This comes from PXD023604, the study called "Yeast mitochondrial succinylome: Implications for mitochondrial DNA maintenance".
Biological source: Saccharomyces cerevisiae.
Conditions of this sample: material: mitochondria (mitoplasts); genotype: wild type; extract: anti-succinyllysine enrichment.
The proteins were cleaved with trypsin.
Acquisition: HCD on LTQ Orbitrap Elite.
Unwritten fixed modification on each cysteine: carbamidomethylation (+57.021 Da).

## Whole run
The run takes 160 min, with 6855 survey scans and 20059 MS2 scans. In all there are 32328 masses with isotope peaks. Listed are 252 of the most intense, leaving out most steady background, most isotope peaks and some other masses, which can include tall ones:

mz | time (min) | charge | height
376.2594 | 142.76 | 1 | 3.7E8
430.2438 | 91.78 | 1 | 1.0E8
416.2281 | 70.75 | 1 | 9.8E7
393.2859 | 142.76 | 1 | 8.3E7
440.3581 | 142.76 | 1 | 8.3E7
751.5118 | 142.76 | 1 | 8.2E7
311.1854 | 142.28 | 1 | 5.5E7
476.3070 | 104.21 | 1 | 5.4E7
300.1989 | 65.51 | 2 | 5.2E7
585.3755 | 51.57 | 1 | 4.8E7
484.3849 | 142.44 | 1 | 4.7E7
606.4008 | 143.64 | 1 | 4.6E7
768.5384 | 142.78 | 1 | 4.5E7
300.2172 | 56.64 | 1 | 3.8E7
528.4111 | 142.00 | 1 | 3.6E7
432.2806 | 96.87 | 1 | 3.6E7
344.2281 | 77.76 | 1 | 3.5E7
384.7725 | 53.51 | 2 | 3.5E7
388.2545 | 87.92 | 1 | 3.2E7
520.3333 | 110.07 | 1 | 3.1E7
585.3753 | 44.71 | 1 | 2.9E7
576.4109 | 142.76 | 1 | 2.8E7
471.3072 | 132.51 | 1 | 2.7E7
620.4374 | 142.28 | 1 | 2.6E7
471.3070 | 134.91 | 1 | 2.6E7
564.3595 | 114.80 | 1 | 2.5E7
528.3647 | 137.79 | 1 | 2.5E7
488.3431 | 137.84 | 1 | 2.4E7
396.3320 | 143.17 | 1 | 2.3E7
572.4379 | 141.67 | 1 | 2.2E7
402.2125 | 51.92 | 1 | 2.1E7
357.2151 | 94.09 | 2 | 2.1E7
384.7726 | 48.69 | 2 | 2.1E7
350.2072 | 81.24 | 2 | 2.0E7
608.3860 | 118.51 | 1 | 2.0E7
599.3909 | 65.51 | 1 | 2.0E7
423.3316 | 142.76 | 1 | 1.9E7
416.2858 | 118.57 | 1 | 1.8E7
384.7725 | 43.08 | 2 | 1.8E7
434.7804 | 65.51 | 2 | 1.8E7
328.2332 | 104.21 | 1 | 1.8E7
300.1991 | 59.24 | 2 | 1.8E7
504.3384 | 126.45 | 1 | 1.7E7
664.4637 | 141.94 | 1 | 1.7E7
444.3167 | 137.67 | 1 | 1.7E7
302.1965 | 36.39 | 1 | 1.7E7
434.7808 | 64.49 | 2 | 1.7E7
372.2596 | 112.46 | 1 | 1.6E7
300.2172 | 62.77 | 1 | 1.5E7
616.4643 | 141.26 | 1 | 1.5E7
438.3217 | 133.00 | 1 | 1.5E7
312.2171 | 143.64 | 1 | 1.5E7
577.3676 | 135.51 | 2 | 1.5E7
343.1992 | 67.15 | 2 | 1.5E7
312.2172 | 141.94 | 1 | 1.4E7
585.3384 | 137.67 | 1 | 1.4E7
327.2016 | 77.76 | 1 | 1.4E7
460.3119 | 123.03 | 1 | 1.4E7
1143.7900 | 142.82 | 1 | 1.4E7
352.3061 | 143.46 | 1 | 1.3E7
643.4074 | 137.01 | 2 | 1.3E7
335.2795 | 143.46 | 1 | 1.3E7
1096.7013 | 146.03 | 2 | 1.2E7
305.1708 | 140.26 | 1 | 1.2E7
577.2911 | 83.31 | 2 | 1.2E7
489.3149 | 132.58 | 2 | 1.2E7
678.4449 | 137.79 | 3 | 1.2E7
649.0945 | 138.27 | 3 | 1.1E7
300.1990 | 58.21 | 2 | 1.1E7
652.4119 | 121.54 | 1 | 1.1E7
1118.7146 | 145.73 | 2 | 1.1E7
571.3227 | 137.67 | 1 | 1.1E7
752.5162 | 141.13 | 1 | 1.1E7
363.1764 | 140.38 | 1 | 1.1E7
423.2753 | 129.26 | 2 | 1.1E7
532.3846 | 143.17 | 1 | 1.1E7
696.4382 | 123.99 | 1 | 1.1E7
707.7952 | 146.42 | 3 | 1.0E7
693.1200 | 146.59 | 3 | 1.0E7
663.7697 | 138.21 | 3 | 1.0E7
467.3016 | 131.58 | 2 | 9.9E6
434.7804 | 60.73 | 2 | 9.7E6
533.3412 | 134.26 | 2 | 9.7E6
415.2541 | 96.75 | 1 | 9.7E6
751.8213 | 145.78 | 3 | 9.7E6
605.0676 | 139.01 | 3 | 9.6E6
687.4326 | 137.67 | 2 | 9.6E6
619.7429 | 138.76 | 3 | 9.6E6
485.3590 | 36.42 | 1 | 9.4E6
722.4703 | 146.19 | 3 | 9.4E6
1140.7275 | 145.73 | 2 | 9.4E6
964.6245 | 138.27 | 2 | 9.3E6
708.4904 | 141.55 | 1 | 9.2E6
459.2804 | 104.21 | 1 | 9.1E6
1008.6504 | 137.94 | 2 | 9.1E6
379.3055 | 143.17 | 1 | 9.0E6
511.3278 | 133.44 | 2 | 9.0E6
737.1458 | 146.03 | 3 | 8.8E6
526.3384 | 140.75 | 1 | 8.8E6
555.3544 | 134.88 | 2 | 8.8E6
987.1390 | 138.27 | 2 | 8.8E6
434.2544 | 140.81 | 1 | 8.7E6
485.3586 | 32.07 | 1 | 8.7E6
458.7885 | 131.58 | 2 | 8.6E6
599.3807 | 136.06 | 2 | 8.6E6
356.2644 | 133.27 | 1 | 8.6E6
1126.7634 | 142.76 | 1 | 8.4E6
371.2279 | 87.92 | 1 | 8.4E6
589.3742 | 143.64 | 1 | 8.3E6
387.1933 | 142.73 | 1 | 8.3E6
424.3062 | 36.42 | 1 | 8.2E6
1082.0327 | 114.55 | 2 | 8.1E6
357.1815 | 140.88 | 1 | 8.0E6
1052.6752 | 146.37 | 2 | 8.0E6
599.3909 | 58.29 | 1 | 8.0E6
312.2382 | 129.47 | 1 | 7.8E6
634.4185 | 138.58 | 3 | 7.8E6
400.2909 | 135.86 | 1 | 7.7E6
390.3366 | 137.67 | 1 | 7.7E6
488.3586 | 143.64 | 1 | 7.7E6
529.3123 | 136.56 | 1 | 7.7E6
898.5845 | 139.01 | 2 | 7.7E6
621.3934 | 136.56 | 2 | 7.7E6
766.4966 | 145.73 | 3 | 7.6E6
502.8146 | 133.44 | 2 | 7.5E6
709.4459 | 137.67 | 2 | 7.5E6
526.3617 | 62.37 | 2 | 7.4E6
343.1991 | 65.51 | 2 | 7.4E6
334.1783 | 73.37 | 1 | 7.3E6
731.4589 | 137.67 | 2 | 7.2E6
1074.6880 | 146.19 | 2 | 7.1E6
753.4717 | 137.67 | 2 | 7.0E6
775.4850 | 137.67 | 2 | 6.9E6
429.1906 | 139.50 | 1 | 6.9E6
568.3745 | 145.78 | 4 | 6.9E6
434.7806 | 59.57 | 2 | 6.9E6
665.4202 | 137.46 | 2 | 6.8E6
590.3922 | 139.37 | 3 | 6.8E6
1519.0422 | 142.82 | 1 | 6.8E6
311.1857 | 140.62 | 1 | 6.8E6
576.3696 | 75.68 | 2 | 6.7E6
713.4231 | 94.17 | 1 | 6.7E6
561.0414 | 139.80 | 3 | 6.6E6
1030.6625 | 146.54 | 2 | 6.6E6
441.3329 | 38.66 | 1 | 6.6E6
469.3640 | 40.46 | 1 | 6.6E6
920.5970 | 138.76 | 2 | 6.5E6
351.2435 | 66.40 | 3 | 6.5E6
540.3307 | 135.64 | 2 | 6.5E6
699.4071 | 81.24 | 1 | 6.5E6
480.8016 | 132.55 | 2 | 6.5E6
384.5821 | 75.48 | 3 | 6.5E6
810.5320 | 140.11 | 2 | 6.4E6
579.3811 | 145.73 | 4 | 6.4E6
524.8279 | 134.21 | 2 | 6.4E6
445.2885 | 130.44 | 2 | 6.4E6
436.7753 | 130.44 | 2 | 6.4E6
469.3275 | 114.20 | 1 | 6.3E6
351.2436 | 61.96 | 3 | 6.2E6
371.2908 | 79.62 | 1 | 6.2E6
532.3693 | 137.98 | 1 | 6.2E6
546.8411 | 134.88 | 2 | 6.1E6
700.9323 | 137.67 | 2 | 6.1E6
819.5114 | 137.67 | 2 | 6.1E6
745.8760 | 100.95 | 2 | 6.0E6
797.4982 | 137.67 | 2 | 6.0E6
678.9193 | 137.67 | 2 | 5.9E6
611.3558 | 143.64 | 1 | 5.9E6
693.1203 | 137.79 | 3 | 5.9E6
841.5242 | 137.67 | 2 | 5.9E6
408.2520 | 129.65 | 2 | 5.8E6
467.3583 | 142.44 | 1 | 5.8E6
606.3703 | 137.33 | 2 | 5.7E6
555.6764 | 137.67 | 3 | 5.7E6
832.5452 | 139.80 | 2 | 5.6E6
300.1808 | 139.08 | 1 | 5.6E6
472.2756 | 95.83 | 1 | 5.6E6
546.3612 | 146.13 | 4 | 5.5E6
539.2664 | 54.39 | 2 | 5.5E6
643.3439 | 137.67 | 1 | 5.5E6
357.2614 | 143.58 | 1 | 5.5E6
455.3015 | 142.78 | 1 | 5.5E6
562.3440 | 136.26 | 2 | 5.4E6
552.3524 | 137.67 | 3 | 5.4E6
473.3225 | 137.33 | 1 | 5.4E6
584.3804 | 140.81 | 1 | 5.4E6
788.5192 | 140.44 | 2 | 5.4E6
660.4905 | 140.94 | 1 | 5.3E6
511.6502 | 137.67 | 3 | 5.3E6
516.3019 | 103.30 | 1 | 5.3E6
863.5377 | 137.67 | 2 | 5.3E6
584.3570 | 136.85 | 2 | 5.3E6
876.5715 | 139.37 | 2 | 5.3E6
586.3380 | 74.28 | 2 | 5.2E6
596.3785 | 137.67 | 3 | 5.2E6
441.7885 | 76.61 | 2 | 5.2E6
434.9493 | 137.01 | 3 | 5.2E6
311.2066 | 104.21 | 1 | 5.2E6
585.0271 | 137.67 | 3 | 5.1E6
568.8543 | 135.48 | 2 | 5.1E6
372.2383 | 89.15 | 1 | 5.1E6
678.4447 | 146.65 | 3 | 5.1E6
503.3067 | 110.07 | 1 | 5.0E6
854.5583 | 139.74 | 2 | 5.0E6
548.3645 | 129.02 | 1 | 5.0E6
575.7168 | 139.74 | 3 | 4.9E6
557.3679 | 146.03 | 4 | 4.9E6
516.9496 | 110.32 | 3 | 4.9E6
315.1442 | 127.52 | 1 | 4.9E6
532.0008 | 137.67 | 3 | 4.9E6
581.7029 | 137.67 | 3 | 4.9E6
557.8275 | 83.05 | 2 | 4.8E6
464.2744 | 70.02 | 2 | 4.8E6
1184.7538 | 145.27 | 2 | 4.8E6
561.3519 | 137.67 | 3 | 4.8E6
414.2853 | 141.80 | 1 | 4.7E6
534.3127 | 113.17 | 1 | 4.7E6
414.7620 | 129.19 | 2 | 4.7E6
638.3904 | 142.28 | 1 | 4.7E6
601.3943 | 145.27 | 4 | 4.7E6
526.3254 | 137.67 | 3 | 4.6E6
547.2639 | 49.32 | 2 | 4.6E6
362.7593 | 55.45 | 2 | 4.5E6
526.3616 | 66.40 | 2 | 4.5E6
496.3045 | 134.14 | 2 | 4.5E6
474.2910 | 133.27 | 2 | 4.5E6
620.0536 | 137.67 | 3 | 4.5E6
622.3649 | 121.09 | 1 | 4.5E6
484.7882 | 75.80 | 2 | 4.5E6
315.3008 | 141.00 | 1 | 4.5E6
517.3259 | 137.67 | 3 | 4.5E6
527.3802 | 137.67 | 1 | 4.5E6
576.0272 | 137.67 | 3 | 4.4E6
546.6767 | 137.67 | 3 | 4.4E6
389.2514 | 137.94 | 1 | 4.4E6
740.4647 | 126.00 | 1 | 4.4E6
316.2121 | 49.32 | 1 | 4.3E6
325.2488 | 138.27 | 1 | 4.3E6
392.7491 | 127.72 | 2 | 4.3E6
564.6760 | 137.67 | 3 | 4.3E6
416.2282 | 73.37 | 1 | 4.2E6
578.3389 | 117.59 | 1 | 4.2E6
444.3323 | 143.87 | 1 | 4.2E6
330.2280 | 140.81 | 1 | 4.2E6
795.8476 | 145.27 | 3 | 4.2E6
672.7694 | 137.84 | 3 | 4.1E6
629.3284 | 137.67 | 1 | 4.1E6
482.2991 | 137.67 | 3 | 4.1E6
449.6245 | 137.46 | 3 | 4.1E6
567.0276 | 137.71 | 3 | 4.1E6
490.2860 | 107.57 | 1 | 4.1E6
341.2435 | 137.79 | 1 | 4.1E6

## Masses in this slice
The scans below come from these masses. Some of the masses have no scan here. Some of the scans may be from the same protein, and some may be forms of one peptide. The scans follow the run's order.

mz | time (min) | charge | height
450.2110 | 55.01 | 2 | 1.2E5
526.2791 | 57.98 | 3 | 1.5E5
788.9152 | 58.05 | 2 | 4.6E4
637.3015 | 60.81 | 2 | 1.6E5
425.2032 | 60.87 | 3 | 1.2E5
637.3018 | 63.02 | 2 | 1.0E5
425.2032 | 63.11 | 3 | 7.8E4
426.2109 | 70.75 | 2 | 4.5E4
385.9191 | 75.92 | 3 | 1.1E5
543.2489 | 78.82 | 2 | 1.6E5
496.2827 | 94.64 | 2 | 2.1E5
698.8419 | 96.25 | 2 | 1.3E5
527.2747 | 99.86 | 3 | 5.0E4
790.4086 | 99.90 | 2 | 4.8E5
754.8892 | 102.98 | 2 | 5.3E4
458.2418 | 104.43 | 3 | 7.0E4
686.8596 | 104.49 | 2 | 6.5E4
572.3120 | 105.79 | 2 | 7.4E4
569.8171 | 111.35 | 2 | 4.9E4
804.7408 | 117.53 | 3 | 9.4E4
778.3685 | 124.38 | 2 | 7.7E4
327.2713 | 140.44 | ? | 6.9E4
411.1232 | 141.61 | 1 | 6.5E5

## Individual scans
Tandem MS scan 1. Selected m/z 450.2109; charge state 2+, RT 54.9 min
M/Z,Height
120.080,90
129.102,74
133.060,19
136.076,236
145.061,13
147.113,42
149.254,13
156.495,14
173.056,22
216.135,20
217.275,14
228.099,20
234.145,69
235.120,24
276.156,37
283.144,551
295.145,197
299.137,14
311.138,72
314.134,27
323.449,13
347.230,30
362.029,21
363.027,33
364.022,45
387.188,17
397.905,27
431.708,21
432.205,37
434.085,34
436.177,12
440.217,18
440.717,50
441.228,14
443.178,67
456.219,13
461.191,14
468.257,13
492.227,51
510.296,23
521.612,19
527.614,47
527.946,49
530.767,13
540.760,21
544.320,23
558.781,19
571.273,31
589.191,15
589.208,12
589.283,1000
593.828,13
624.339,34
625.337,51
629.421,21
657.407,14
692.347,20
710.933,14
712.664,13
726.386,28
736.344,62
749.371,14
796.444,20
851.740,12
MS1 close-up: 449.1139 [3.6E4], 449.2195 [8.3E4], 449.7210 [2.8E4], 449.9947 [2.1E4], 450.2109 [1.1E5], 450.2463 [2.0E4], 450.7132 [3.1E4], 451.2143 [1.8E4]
Best candidate: YFPSEEK, 0.95
From: 2-oxoglutarate dehydrogenase, mitochondrial (KGD1, P20967)
Fragment assignments:
ion	m/z
immonium F	120.080
y1-H2O	129.102
immonium Y	136.076
y1	147.113
y2	276.156
a2	283.144
y5²⁺	295.145
b2	311.138
int. PSE	314.134
y3-H2O	387.188
int. PSEE	443.178
y4	492.227
y5-H2O	571.273
y5	589.283
y6	736.344

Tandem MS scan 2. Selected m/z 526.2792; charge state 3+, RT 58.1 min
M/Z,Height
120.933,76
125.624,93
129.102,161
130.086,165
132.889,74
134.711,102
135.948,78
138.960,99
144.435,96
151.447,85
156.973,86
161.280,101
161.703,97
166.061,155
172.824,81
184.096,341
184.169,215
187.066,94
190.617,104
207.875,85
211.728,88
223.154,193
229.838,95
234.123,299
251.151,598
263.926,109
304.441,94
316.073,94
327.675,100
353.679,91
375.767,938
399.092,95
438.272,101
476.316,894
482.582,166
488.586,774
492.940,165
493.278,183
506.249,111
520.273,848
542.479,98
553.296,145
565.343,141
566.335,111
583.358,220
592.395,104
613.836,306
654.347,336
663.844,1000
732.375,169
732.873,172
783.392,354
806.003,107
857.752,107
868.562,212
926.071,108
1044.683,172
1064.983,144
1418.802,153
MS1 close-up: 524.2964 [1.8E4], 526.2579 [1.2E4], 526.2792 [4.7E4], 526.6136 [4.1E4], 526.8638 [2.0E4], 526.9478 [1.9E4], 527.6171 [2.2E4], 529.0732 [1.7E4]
Best candidate: LHTTLK[Succinyl]ETDKYK, 0.99
From: 2-oxoglutarate dehydrogenase, mitochondrial (KGD1, P20967)
Fragment assignments:
ion	m/z
y1-H2O	129.102
y1-NH3	130.086
a2	223.154
b2	251.151
y5²⁺	327.675
y3	438.272
y11³⁺	488.586
y7²⁺	506.249
prec-H2O³⁺	520.273
y4	553.296
b5	566.335
y5	654.347
y10²⁺	663.844
y11²⁺	732.375
y11²⁺ iso1	732.873
y6	783.392

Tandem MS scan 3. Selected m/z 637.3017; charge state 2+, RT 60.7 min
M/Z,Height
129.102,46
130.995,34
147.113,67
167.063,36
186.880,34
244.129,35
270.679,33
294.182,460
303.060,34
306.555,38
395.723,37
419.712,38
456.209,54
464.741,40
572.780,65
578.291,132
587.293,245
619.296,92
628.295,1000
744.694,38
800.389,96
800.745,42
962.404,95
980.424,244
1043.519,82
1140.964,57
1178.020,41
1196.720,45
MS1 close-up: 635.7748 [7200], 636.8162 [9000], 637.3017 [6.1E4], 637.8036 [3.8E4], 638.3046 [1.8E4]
Best candidate: ETDKYK[Succinyl]DFK, 0.99
From: 2-oxoglutarate dehydrogenase, mitochondrial (KGD1, P20967)
Fragment assignments:
ion	m/z
y1-H2O	129.102
y1	147.113
int. DK	244.129
y2	294.182
b4-H2O	456.209
y6²⁺	464.741
y8²⁺	572.780
prec-H2O²⁺	628.295
y5	800.389
b7-H2O	962.404
b7	980.424

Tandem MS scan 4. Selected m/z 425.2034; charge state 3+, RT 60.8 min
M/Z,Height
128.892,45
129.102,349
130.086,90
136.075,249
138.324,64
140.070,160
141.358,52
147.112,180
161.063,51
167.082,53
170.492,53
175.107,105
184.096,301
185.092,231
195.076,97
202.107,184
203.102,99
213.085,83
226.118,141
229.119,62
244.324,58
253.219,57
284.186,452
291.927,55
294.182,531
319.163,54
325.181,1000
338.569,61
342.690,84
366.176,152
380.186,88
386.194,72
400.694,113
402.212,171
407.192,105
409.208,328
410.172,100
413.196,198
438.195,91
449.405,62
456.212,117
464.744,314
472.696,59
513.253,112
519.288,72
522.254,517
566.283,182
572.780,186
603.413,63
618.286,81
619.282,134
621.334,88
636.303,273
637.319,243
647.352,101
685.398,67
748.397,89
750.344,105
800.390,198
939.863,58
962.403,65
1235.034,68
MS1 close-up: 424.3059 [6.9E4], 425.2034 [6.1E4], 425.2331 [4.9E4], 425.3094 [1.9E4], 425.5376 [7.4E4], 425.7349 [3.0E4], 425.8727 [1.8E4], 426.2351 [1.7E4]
Same neutral mass as scan 3, in a different charge state and at about the same time. Recurring here: that scan's y1, y2, y5, y6²⁺ and y8²⁺.
Best candidate: ETDKYK[Succinyl]DFK, 0.99
From: 2-oxoglutarate dehydrogenase, mitochondrial (KGD1, P20967)
Fragment assignments:
ion	m/z
y1-H2O	129.102
y1-NH3	130.086
immonium Y	136.075
y1	147.112
a2	203.102
b2-H2O	213.085
y2	294.182
y4²⁺	319.163
y5²⁺	400.694
int. DKY	407.192
y3	409.208
b4-H2O	456.212
y6²⁺	464.744
y7-H2O²⁺	513.253
y7²⁺	522.254
y8²⁺	572.780
y4	637.319
y5	800.390
b7-H2O	962.403

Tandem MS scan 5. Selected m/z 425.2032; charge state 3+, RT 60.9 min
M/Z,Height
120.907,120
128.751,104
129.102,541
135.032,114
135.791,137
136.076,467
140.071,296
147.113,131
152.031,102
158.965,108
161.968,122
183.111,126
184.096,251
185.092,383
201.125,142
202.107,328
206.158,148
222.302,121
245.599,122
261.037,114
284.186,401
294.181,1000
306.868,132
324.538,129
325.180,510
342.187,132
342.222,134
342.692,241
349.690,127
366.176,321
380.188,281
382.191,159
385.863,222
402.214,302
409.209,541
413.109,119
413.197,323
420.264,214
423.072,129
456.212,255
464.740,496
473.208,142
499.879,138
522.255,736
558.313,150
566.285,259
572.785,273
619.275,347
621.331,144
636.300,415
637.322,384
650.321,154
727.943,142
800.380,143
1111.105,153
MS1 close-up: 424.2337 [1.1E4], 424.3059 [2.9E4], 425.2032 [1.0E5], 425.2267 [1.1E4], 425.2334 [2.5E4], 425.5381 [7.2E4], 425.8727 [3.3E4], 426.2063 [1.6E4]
Same precursor as scan 4 and at about the same time. Shared peaks include scan 4's y1, y2, y3, y4, y5, y6²⁺, y7²⁺ and y8²⁺.
Best candidate: ETDKYK[Succinyl]DFK, 0.99
From: 2-oxoglutarate dehydrogenase, mitochondrial (KGD1, P20967)
Fragment assignments:
ion	m/z
y1-H2O	129.102
immonium Y	136.076
y1	147.113
y2	294.181
y8³⁺	382.191
y3	409.209
b4-H2O	456.212
y6²⁺	464.740
y7²⁺	522.255
y8²⁺	572.785
b5-H2O	619.275
y4	637.322
y5	800.380

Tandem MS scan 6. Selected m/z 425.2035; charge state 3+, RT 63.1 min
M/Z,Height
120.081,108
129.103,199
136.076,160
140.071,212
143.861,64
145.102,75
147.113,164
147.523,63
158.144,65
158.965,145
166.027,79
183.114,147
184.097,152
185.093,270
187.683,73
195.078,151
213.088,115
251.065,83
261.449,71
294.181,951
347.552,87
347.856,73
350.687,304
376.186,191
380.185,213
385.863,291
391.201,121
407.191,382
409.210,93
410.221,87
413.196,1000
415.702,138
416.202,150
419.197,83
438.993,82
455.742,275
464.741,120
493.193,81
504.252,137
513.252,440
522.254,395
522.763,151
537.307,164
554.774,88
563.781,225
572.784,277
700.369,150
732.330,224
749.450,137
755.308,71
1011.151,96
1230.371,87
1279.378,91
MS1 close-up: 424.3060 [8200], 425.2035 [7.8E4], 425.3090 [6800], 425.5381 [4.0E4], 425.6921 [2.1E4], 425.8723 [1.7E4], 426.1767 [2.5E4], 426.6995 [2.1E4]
Same neutral mass as scan 3, in a different charge state, but 2 min later. A modification may sit on another residue here, which would move the fragments between the two sites. Shared peaks include that scan's y1, y2, y6²⁺ and y8²⁺.
Best candidate: ETDK[Succinyl]YKDFK, 0.99
From: 2-oxoglutarate dehydrogenase, mitochondrial (KGD1, P20967)
Fragment assignments:
ion	m/z
immonium F	120.081
y1-H2O	129.103
immonium Y	136.076
y1	147.113
b2-H2O	213.088
y2	294.181
y5²⁺	350.687
y3-H2O	391.201
int. YKD	407.191
y3	409.210
prec-H2O³⁺	419.197
y6-H2O²⁺	455.742
y6²⁺	464.741
y7-H2O²⁺	513.252
y7²⁺	522.254
y4	537.307
y8-H2O²⁺	563.781
y8²⁺	572.784
y5	700.369

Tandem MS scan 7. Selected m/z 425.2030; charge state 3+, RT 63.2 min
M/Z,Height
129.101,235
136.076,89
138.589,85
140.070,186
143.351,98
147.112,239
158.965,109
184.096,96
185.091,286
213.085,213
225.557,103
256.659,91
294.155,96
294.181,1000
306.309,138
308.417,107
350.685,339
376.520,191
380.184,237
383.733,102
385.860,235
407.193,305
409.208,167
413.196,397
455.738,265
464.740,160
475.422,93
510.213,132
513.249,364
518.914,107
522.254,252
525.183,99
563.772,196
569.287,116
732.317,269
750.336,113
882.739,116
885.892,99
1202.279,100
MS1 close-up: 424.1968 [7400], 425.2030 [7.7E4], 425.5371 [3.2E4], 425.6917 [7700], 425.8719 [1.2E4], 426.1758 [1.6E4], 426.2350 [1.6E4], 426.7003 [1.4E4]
The same precursor as scan 5, but 2 min later. A modification may sit on another residue here, which would move the fragments between the two sites. Shared peaks include scan 5's y1, y2, y3, y6²⁺ and y7²⁺.
Best candidate: ETDK[Succinyl]YKDFK, 0.85; else ETDKYK[Succinyl]DFK, 0.15
Positional isomers that this scan does not fully resolve.
From: 2-oxoglutarate dehydrogenase, mitochondrial (KGD1, P20967)
Fragment assignments under the best match:
ion	m/z
y1-H2O	129.101
immonium Y	136.076
y1	147.112
b2-H2O	213.085
y2	294.181
y5²⁺	350.685
int. YKD	407.193
y3	409.208
y6-H2O²⁺	455.738
y6²⁺	464.740
y7-H2O²⁺	513.249
y7²⁺	522.254
y8-H2O²⁺	563.772

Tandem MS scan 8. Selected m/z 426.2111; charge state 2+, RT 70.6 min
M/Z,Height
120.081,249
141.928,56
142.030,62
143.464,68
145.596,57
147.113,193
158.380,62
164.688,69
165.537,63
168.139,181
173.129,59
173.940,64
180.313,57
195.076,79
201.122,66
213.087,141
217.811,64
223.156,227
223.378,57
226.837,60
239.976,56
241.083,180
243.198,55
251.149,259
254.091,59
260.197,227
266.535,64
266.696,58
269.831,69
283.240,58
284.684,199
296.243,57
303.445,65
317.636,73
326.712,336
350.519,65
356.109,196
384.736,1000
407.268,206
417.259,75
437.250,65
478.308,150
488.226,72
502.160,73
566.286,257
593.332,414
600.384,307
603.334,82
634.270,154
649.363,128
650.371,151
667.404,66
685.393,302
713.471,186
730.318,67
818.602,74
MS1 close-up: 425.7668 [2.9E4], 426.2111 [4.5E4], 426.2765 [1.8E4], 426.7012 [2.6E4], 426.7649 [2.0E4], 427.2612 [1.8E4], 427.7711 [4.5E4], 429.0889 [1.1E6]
Best candidate: EEDAFLK, 0.99
From: 2-oxoglutarate dehydrogenase, mitochondrial (KGD1, P20967)
Fragment assignments:
ion	m/z
immonium F	120.081
y1	147.113
b2-H2O	241.083
y2	260.197
b3-H2O	356.109
y3	407.268
y4	478.308
y5	593.332

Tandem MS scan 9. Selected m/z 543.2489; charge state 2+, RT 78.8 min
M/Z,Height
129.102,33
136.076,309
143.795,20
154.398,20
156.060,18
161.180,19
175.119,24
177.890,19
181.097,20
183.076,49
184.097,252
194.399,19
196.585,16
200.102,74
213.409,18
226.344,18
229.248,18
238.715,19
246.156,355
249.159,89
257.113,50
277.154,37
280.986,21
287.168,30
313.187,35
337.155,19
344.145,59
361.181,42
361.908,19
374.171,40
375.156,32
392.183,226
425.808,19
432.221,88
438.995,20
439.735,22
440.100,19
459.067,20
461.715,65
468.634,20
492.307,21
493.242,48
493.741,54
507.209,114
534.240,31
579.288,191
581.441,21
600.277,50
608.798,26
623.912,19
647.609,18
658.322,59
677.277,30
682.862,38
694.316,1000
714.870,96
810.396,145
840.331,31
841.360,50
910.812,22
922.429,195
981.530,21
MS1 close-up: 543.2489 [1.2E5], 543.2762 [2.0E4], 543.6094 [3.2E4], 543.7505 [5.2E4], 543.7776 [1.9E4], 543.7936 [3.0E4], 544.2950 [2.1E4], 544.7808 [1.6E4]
Best candidate: unidentified

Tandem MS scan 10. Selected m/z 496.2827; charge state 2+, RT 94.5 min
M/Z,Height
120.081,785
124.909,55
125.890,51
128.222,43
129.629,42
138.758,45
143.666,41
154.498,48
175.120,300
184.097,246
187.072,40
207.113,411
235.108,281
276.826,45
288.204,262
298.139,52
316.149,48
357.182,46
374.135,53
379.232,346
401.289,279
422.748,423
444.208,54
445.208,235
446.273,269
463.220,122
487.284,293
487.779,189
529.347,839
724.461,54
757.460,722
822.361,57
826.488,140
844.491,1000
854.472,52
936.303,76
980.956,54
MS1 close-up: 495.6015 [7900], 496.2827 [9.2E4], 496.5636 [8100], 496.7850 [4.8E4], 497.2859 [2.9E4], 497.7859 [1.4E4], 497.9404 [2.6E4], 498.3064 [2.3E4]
Best candidate: FSK[Succinyl]QLLR, 0.90
From: 2-oxoglutarate dehydrogenase, mitochondrial (KGD1, P20967)
Fragment assignments:
ion	m/z
immonium F	120.081
y1	175.120
a2	207.113
b2	235.108
y2	288.204
int. SK[Succinyl]-H2O	298.139
int. SK[Succinyl]	316.149
y5²⁺	379.232
y3	401.289
y6²⁺	422.748
int. SK[Succinyl]Q	444.208
b3-H2O	445.208
b3	463.220
prec-H2O²⁺	487.284
y4	529.347
y5	757.460
y6-H2O	826.488
y6	844.491

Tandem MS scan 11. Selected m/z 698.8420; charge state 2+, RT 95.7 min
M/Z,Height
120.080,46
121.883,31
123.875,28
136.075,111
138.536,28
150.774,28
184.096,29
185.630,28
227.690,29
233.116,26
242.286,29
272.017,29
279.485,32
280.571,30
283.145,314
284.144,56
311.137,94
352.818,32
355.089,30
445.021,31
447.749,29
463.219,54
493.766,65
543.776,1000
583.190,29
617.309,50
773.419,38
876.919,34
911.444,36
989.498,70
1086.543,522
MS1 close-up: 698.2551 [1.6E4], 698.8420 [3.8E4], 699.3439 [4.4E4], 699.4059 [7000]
Compared with scan 1, the neutral mass is about 497.26 Da heavier. The peaks in common include that scan's b2. Moved by the same mass, divided by the ion's charge: scan 1's y2 to 773.419 (y5 here), y4 to 989.498 (y7 here), y5 to 1086.543 (y8 here), y5²⁺ to 543.776 (y8²⁺ here).
Best candidate: YFPSEEK[Succinyl]LQR, 0.90
From: 2-oxoglutarate dehydrogenase, mitochondrial (KGD1, P20967)
Fragment assignments:
ion	m/z
immonium F	120.080
immonium Y	136.075
a2	283.145
b2	311.137
y8²⁺	543.776
y9²⁺	617.309
y5	773.419
y7	989.498
y8	1086.543

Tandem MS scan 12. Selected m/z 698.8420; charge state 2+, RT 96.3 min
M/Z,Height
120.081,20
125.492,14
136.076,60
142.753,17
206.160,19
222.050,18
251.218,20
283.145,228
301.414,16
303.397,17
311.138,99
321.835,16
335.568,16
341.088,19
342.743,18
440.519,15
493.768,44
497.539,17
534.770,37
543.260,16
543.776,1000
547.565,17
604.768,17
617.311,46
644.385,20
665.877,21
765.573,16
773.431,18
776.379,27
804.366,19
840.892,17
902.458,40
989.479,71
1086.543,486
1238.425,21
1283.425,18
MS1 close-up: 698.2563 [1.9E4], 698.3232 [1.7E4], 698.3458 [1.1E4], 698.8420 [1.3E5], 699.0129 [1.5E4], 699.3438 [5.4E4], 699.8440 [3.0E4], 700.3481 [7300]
Same precursor as scan 11. Shared peaks include scan 11's b2, y7, y8, y8²⁺ and y9²⁺.
Best candidate: YFPSEEK[Succinyl]LQR, 0.99
From: 2-oxoglutarate dehydrogenase, mitochondrial (KGD1, P20967)
Fragment assignments:
ion	m/z
immonium F	120.081
immonium Y	136.076
a2	283.145
b2	311.138
y8-H2O²⁺	534.770
y8²⁺	543.776
y9²⁺	617.311
y6	902.458
y7	989.479
y8	1086.543

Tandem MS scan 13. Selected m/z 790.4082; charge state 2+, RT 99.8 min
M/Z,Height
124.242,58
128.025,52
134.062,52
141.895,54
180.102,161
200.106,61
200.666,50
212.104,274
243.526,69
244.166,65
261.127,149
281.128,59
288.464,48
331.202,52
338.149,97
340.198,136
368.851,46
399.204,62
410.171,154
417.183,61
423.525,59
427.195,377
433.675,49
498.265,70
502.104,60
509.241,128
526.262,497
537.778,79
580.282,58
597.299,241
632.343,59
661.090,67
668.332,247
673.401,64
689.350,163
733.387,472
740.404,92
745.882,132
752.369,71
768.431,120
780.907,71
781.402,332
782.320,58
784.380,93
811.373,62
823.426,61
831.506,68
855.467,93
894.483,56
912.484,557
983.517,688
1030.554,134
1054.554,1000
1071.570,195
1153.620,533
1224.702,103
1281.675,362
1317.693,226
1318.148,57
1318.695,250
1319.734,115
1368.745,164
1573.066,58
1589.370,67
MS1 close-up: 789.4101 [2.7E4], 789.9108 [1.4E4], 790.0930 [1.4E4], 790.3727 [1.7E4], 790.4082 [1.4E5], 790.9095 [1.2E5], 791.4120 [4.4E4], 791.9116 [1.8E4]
Best candidate: NPSGAVAAGSK[Succinyl]SLHLA, 0.90
From: 2-oxoglutarate dehydrogenase, mitochondrial (KGD1, P20967)
Fragment assignments:
ion	m/z
b2	212.104
b3-H2O	281.128
b4-H2O	338.149
y3	340.198
b5-NH3	410.171
b5	427.195
a6	498.265
b6-NH3	509.241
b6	526.262
b7-NH3	580.282
b7	597.299
y13-H2O²⁺	632.343
b8	668.332
b14²⁺	689.350
y15²⁺	733.387
b15²⁺	745.882
y6	768.431
prec-H2O²⁺	781.402
y7	855.467
y8	912.484
y9	983.517
y10	1054.554
y11	1153.620
y13	1281.675

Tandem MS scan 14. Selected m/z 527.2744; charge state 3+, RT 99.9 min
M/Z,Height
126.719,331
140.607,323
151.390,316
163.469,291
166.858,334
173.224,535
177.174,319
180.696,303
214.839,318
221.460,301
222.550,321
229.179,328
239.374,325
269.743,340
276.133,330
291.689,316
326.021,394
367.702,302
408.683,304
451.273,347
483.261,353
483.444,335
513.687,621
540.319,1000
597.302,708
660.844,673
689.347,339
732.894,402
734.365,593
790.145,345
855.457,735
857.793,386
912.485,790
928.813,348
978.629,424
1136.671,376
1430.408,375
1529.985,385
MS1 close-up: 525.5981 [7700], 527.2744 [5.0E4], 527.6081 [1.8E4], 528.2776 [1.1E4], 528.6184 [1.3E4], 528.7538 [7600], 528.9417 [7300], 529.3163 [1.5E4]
Best candidate: NPSGAVAAGSK[Succinyl]SLHLA, 0.40; else anything else, 0.60
From: 2-oxoglutarate dehydrogenase, mitochondrial (KGD1, P20967), if the peptide is right
Fragment assignments:
ion	m/z
int. SLHL	451.273
y9-H2O²⁺	483.261
y5	540.319
b7	597.302
b14²⁺	689.347
y7	855.457
y8	912.485

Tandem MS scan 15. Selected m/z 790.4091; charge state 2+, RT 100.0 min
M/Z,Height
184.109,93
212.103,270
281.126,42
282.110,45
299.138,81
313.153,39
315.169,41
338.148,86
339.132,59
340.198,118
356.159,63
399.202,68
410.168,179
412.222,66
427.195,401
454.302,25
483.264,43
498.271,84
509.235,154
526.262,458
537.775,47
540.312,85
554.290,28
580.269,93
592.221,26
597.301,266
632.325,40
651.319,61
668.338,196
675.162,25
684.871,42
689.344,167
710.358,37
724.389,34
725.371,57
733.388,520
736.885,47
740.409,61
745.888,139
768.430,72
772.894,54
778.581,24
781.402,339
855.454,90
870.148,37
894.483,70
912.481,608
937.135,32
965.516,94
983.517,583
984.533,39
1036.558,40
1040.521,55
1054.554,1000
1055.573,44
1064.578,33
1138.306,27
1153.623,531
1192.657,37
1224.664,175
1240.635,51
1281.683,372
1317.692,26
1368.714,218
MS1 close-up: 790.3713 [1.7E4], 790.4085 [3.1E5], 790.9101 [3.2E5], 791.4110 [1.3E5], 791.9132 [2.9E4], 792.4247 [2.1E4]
The same precursor as scan 13 and at about the same time. Shared peaks include that scan's y6, y7, y8, y9, y10, y11, y13 and y15²⁺.
Best candidate: NPSGAVAAGSK[Succinyl]SLHLA, 0.90
From: 2-oxoglutarate dehydrogenase, mitochondrial (KGD1, P20967)
Fragment assignments:
ion	m/z
a2	184.109
b2	212.103
b3-H2O	281.126
b3-NH3	282.110
b3	299.138
int. PSGA	313.153
int. SGAV	315.169
b4-H2O	338.148
b4-NH3	339.132
y3	340.198
b4	356.159
a5	399.202
b5-NH3	410.168
int. PSGAV	412.222
b5	427.195
y9-H2O²⁺	483.264
a6	498.271
b6-NH3	509.235
b6	526.262
y5	540.312
b7-NH3	580.269
b7	597.301
b8-NH3	651.319
b8	668.338
y14²⁺	684.871
b14²⁺	689.344
y15-H2O²⁺	724.389
y15²⁺	733.388
b15-H2O²⁺	736.885
b15²⁺	745.888
y6	768.430
prec-H2O²⁺	781.402
y7	855.454
y8-H2O	894.483
y8	912.481
y9-H2O	965.516
y9	983.517
y10-H2O	1036.558
y10	1054.554
y11	1153.623
y12	1224.664
b13	1240.635
y13	1281.683
y14	1368.714

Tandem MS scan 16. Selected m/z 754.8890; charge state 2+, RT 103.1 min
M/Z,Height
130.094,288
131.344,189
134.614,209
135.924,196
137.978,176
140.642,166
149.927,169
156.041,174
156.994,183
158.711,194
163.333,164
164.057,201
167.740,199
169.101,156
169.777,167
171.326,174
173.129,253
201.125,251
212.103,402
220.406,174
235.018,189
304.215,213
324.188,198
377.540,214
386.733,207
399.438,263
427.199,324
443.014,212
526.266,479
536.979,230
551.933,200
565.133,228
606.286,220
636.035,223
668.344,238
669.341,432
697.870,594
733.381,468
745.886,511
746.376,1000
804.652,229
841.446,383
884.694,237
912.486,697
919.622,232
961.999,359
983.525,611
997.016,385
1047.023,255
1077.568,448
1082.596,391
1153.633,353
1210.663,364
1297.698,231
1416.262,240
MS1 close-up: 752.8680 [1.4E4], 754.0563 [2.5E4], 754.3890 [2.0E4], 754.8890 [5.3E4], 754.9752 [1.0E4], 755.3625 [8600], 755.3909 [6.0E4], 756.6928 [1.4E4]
Compared with scan 13, the neutral mass is about 71.04 Da lighter. Shared peaks include scan 13's b2, b5, b6 and b8. Moved by the same mass: scan 13's y8 to 841.446 (y7 here), y9 to 912.486 (y8 here), y10 to 983.525 (y9 here), y11 to 1082.596 (y10 here), y13 to 1210.663 (y12 here).
Best candidate: NPSGAVAAGSK[Succinyl]SLHL, 0.90
From: 2-oxoglutarate dehydrogenase, mitochondrial (KGD1, P20967)
Fragment assignments:
ion	m/z
int. SL-CO	173.129
int. SL	201.125
b2	212.103
b5	427.199
b6	526.266
b8	668.344
y14²⁺	697.870
prec-H2O²⁺	745.886
prec-NH3²⁺	746.376
y7	841.446
y8	912.486
y9	983.525
y10	1082.596
y11	1153.633
y12	1210.663
y13	1297.698

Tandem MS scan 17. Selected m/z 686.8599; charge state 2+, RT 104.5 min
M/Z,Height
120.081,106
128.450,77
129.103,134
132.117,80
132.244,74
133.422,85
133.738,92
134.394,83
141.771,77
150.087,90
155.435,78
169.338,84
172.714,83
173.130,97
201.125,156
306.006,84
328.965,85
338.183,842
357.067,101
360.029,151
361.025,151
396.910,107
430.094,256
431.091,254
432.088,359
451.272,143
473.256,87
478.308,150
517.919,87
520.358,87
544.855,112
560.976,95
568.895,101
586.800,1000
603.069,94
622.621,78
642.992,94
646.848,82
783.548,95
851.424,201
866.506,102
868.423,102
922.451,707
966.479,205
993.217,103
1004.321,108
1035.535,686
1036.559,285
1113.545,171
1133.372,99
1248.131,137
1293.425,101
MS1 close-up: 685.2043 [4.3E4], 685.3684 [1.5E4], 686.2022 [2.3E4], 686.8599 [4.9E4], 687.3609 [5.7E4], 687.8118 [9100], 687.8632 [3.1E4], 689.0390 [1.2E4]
Best candidate: SLHLAEEDAFLK, 0.90
From: 2-oxoglutarate dehydrogenase, mitochondrial (KGD1, P20967)
Fragment assignments:
ion	m/z
immonium F	120.081
y1-H2O	129.103
a2	173.130
b2	201.125
b3	338.183
b4	451.272
y4	478.308
y10²⁺	586.800
y7	851.424
y8	922.451
y9	1035.535

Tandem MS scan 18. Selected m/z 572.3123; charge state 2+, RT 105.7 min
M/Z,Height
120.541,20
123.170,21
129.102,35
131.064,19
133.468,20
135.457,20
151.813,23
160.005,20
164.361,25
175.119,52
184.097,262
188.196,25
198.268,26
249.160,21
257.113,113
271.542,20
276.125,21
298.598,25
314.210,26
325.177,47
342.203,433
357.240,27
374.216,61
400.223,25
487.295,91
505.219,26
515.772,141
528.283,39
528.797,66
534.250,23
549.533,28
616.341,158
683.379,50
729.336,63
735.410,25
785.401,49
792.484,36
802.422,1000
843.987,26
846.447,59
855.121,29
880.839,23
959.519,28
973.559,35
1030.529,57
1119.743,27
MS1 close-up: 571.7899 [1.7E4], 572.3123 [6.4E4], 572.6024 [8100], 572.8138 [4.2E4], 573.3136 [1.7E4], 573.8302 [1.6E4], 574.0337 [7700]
Best candidate: LK[Succinyl]WELAQR, 0.99
From: Mitochondrial import inner membrane translocase subunit TIM16 (PAM16, P42949)
Fragment assignments:
ion	m/z
y1	175.119
a2	314.210
b2-NH3	325.177
b2	342.203
y3	374.216
y4	487.295
y7²⁺	515.772
b3	528.283
y5	616.341
y6-NH3	785.401
y6	802.422
y7	1030.529

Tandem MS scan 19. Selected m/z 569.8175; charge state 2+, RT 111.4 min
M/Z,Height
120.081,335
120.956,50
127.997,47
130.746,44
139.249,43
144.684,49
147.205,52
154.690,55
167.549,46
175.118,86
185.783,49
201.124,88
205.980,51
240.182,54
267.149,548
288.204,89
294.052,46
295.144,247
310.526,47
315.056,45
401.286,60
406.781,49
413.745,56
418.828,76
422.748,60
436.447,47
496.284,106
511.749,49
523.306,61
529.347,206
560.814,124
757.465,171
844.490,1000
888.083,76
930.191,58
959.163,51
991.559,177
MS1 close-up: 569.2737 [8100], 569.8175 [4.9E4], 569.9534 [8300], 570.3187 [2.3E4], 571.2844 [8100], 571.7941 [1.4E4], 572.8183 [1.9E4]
Compared with scan 10, this peptide measures about 147.07 Da heavier. Shared peaks include scan 10's y1, y2, y3, y4, y5, y6 and y6²⁺.
Best candidate: FFSK[Succinyl]QLLR, 0.90
From: 2-oxoglutarate dehydrogenase, mitochondrial (KGD1, P20967)
Fragment assignments:
ion	m/z
immonium F	120.081
y1	175.118
a2	267.149
y2	288.204
b2	295.144
y3	401.286
y6-H2O²⁺	413.745
y6²⁺	422.748
y7²⁺	496.284
y4	529.347
prec-H2O²⁺	560.814
y5	757.465
y6	844.490
y7	991.559

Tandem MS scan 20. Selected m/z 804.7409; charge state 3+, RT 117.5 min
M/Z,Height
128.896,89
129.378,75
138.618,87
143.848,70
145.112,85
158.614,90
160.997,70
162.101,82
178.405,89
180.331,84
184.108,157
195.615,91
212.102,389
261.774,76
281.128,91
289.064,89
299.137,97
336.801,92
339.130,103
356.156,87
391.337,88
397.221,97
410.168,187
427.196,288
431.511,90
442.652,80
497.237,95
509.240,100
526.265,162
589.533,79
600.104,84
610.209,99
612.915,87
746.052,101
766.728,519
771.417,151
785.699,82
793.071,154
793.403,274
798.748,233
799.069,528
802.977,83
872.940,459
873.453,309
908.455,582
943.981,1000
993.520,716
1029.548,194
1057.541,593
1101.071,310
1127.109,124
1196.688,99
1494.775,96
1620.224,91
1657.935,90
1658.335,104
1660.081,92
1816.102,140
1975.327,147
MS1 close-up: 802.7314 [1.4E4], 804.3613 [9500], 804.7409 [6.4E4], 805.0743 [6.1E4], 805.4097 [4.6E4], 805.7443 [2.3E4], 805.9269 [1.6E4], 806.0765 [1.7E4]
Against scan 15, this peptide measures about 832.40 Da heavier. Recurring here: scan 15's b2, b3, b4, b5 and b6. Moved by the same mass, divided by the ion's charge: that scan's y14²⁺ to 1101.071 (y21²⁺ here).
Best candidate: NPSGAVAAGSKSLHLAEEDAFLK[Succinyl], 0.55; else NPSGAVAAGSK[Succinyl]SLHLAEEDAFLK, 0.30
Positional isomers that this scan does not fully resolve.
From: 2-oxoglutarate dehydrogenase, mitochondrial (KGD1, P20967)
Fragment assignments under the best match:
ion	m/z
a2	184.108
b2	212.102
b3-H2O	281.128
b3	299.137
b4-NH3	339.130
b4	356.156
b5-NH3	410.168
b5	427.196
b6-NH3	509.240
b6	526.265
y22³⁺	766.728
prec-H2O³⁺	798.748
prec-NH3³⁺	799.069
y15²⁺	872.940
y16²⁺	908.455
y17²⁺	943.981
y18²⁺	993.520
y20²⁺	1057.541
y21²⁺	1101.071

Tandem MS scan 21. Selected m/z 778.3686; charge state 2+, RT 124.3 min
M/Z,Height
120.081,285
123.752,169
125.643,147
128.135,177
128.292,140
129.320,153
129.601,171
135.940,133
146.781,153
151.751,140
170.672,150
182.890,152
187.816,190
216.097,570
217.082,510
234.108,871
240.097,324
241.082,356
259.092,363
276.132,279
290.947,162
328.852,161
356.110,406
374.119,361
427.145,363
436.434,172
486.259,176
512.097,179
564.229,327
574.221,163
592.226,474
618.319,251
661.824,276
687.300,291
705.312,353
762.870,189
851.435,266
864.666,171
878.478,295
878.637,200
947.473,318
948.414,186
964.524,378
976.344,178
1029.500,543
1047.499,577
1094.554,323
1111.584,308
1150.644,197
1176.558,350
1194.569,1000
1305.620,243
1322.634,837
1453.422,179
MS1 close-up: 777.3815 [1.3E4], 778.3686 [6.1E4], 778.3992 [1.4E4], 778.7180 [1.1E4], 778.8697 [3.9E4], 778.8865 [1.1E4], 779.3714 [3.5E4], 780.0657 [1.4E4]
Against scan 8, this peptide measures about 704.32 Da heavier. Shifted by that mass: scan 8's y1 to 851.435 (y7 here), y2 to 964.524 (y8 here), y3 to 1111.584 (y9 here).
Best candidate: EEDAFLKDVFQQS, 0.99
From: 2-oxoglutarate dehydrogenase, mitochondrial (KGD1, P20967)
Fragment assignments:
ion	m/z
immonium F	120.081
y2-H2O	216.097
y2-NH3	217.082
y2	234.108
b2-H2O	241.082
b2	259.092
int. FQ	276.132
b3-H2O	356.110
b3	374.119
b4-H2O	427.145
a5	564.229
b5-H2O	574.221
b5	592.226
b11²⁺	661.824
b6-H2O	687.300
b6	705.312
y7	851.435
y8-NH3	947.473
b8	948.414
y8	964.524
b9-H2O	1029.500
b9	1047.499
y9-NH3	1094.554
y9	1111.584
b10-H2O	1176.558
b10	1194.569
b11-NH3	1305.620
b11	1322.634

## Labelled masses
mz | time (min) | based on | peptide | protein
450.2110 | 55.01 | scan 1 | YFPSEEK | KGD1
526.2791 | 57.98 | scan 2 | LHTTLK[Succinyl]ETDKYK | KGD1
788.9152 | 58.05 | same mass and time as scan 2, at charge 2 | LHTTLK[Succinyl]ETDKYK | KGD1
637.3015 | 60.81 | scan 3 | ETDKYK[Succinyl]DFK | KGD1
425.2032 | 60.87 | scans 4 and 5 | ETDKYK[Succinyl]DFK | KGD1
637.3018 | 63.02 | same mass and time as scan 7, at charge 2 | ETDK[Succinyl]YKDFK (site uncertain) | KGD1
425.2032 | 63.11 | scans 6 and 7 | ETDK[Succinyl]YKDFK | KGD1
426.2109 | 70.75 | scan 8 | EEDAFLK | KGD1
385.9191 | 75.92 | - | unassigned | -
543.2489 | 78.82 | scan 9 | unassigned | -
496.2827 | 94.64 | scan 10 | FSK[Succinyl]QLLR | KGD1
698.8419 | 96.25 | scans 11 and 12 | YFPSEEK[Succinyl]LQR | KGD1
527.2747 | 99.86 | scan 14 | NPSGAVAAGSK[Succinyl]SLHLA (only a guess) | KGD1, if the peptide is right
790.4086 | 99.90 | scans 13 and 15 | NPSGAVAAGSK[Succinyl]SLHLA | KGD1
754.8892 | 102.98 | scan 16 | NPSGAVAAGSK[Succinyl]SLHL | KGD1
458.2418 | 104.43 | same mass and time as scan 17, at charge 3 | SLHLAEEDAFLK | KGD1
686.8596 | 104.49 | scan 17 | SLHLAEEDAFLK | KGD1
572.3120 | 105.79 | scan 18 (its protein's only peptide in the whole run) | LK[Succinyl]WELAQR | PAM16 (rests on one peptide)
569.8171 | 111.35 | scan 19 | FFSK[Succinyl]QLLR | KGD1
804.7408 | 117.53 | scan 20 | NPSGAVAAGSKSLHLAEEDAFLK[Succinyl] (site uncertain) | KGD1
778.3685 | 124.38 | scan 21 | EEDAFLKDVFQQS | KGD1
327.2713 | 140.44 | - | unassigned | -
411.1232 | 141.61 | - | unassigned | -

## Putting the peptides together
- Scans 1, 2, 3, 4, 5, 6, 7, 8, 10, 11, 12, 13, 15, 16, 17, 19, 20 and 21: 12 peptides of 2-oxoglutarate dehydrogenase, mitochondrial (KGD1, P20967). These scans cover residues 802-811, 848-855, 965-979 and 986-1014 of its 1014 residues. Scan 14 may belong here too.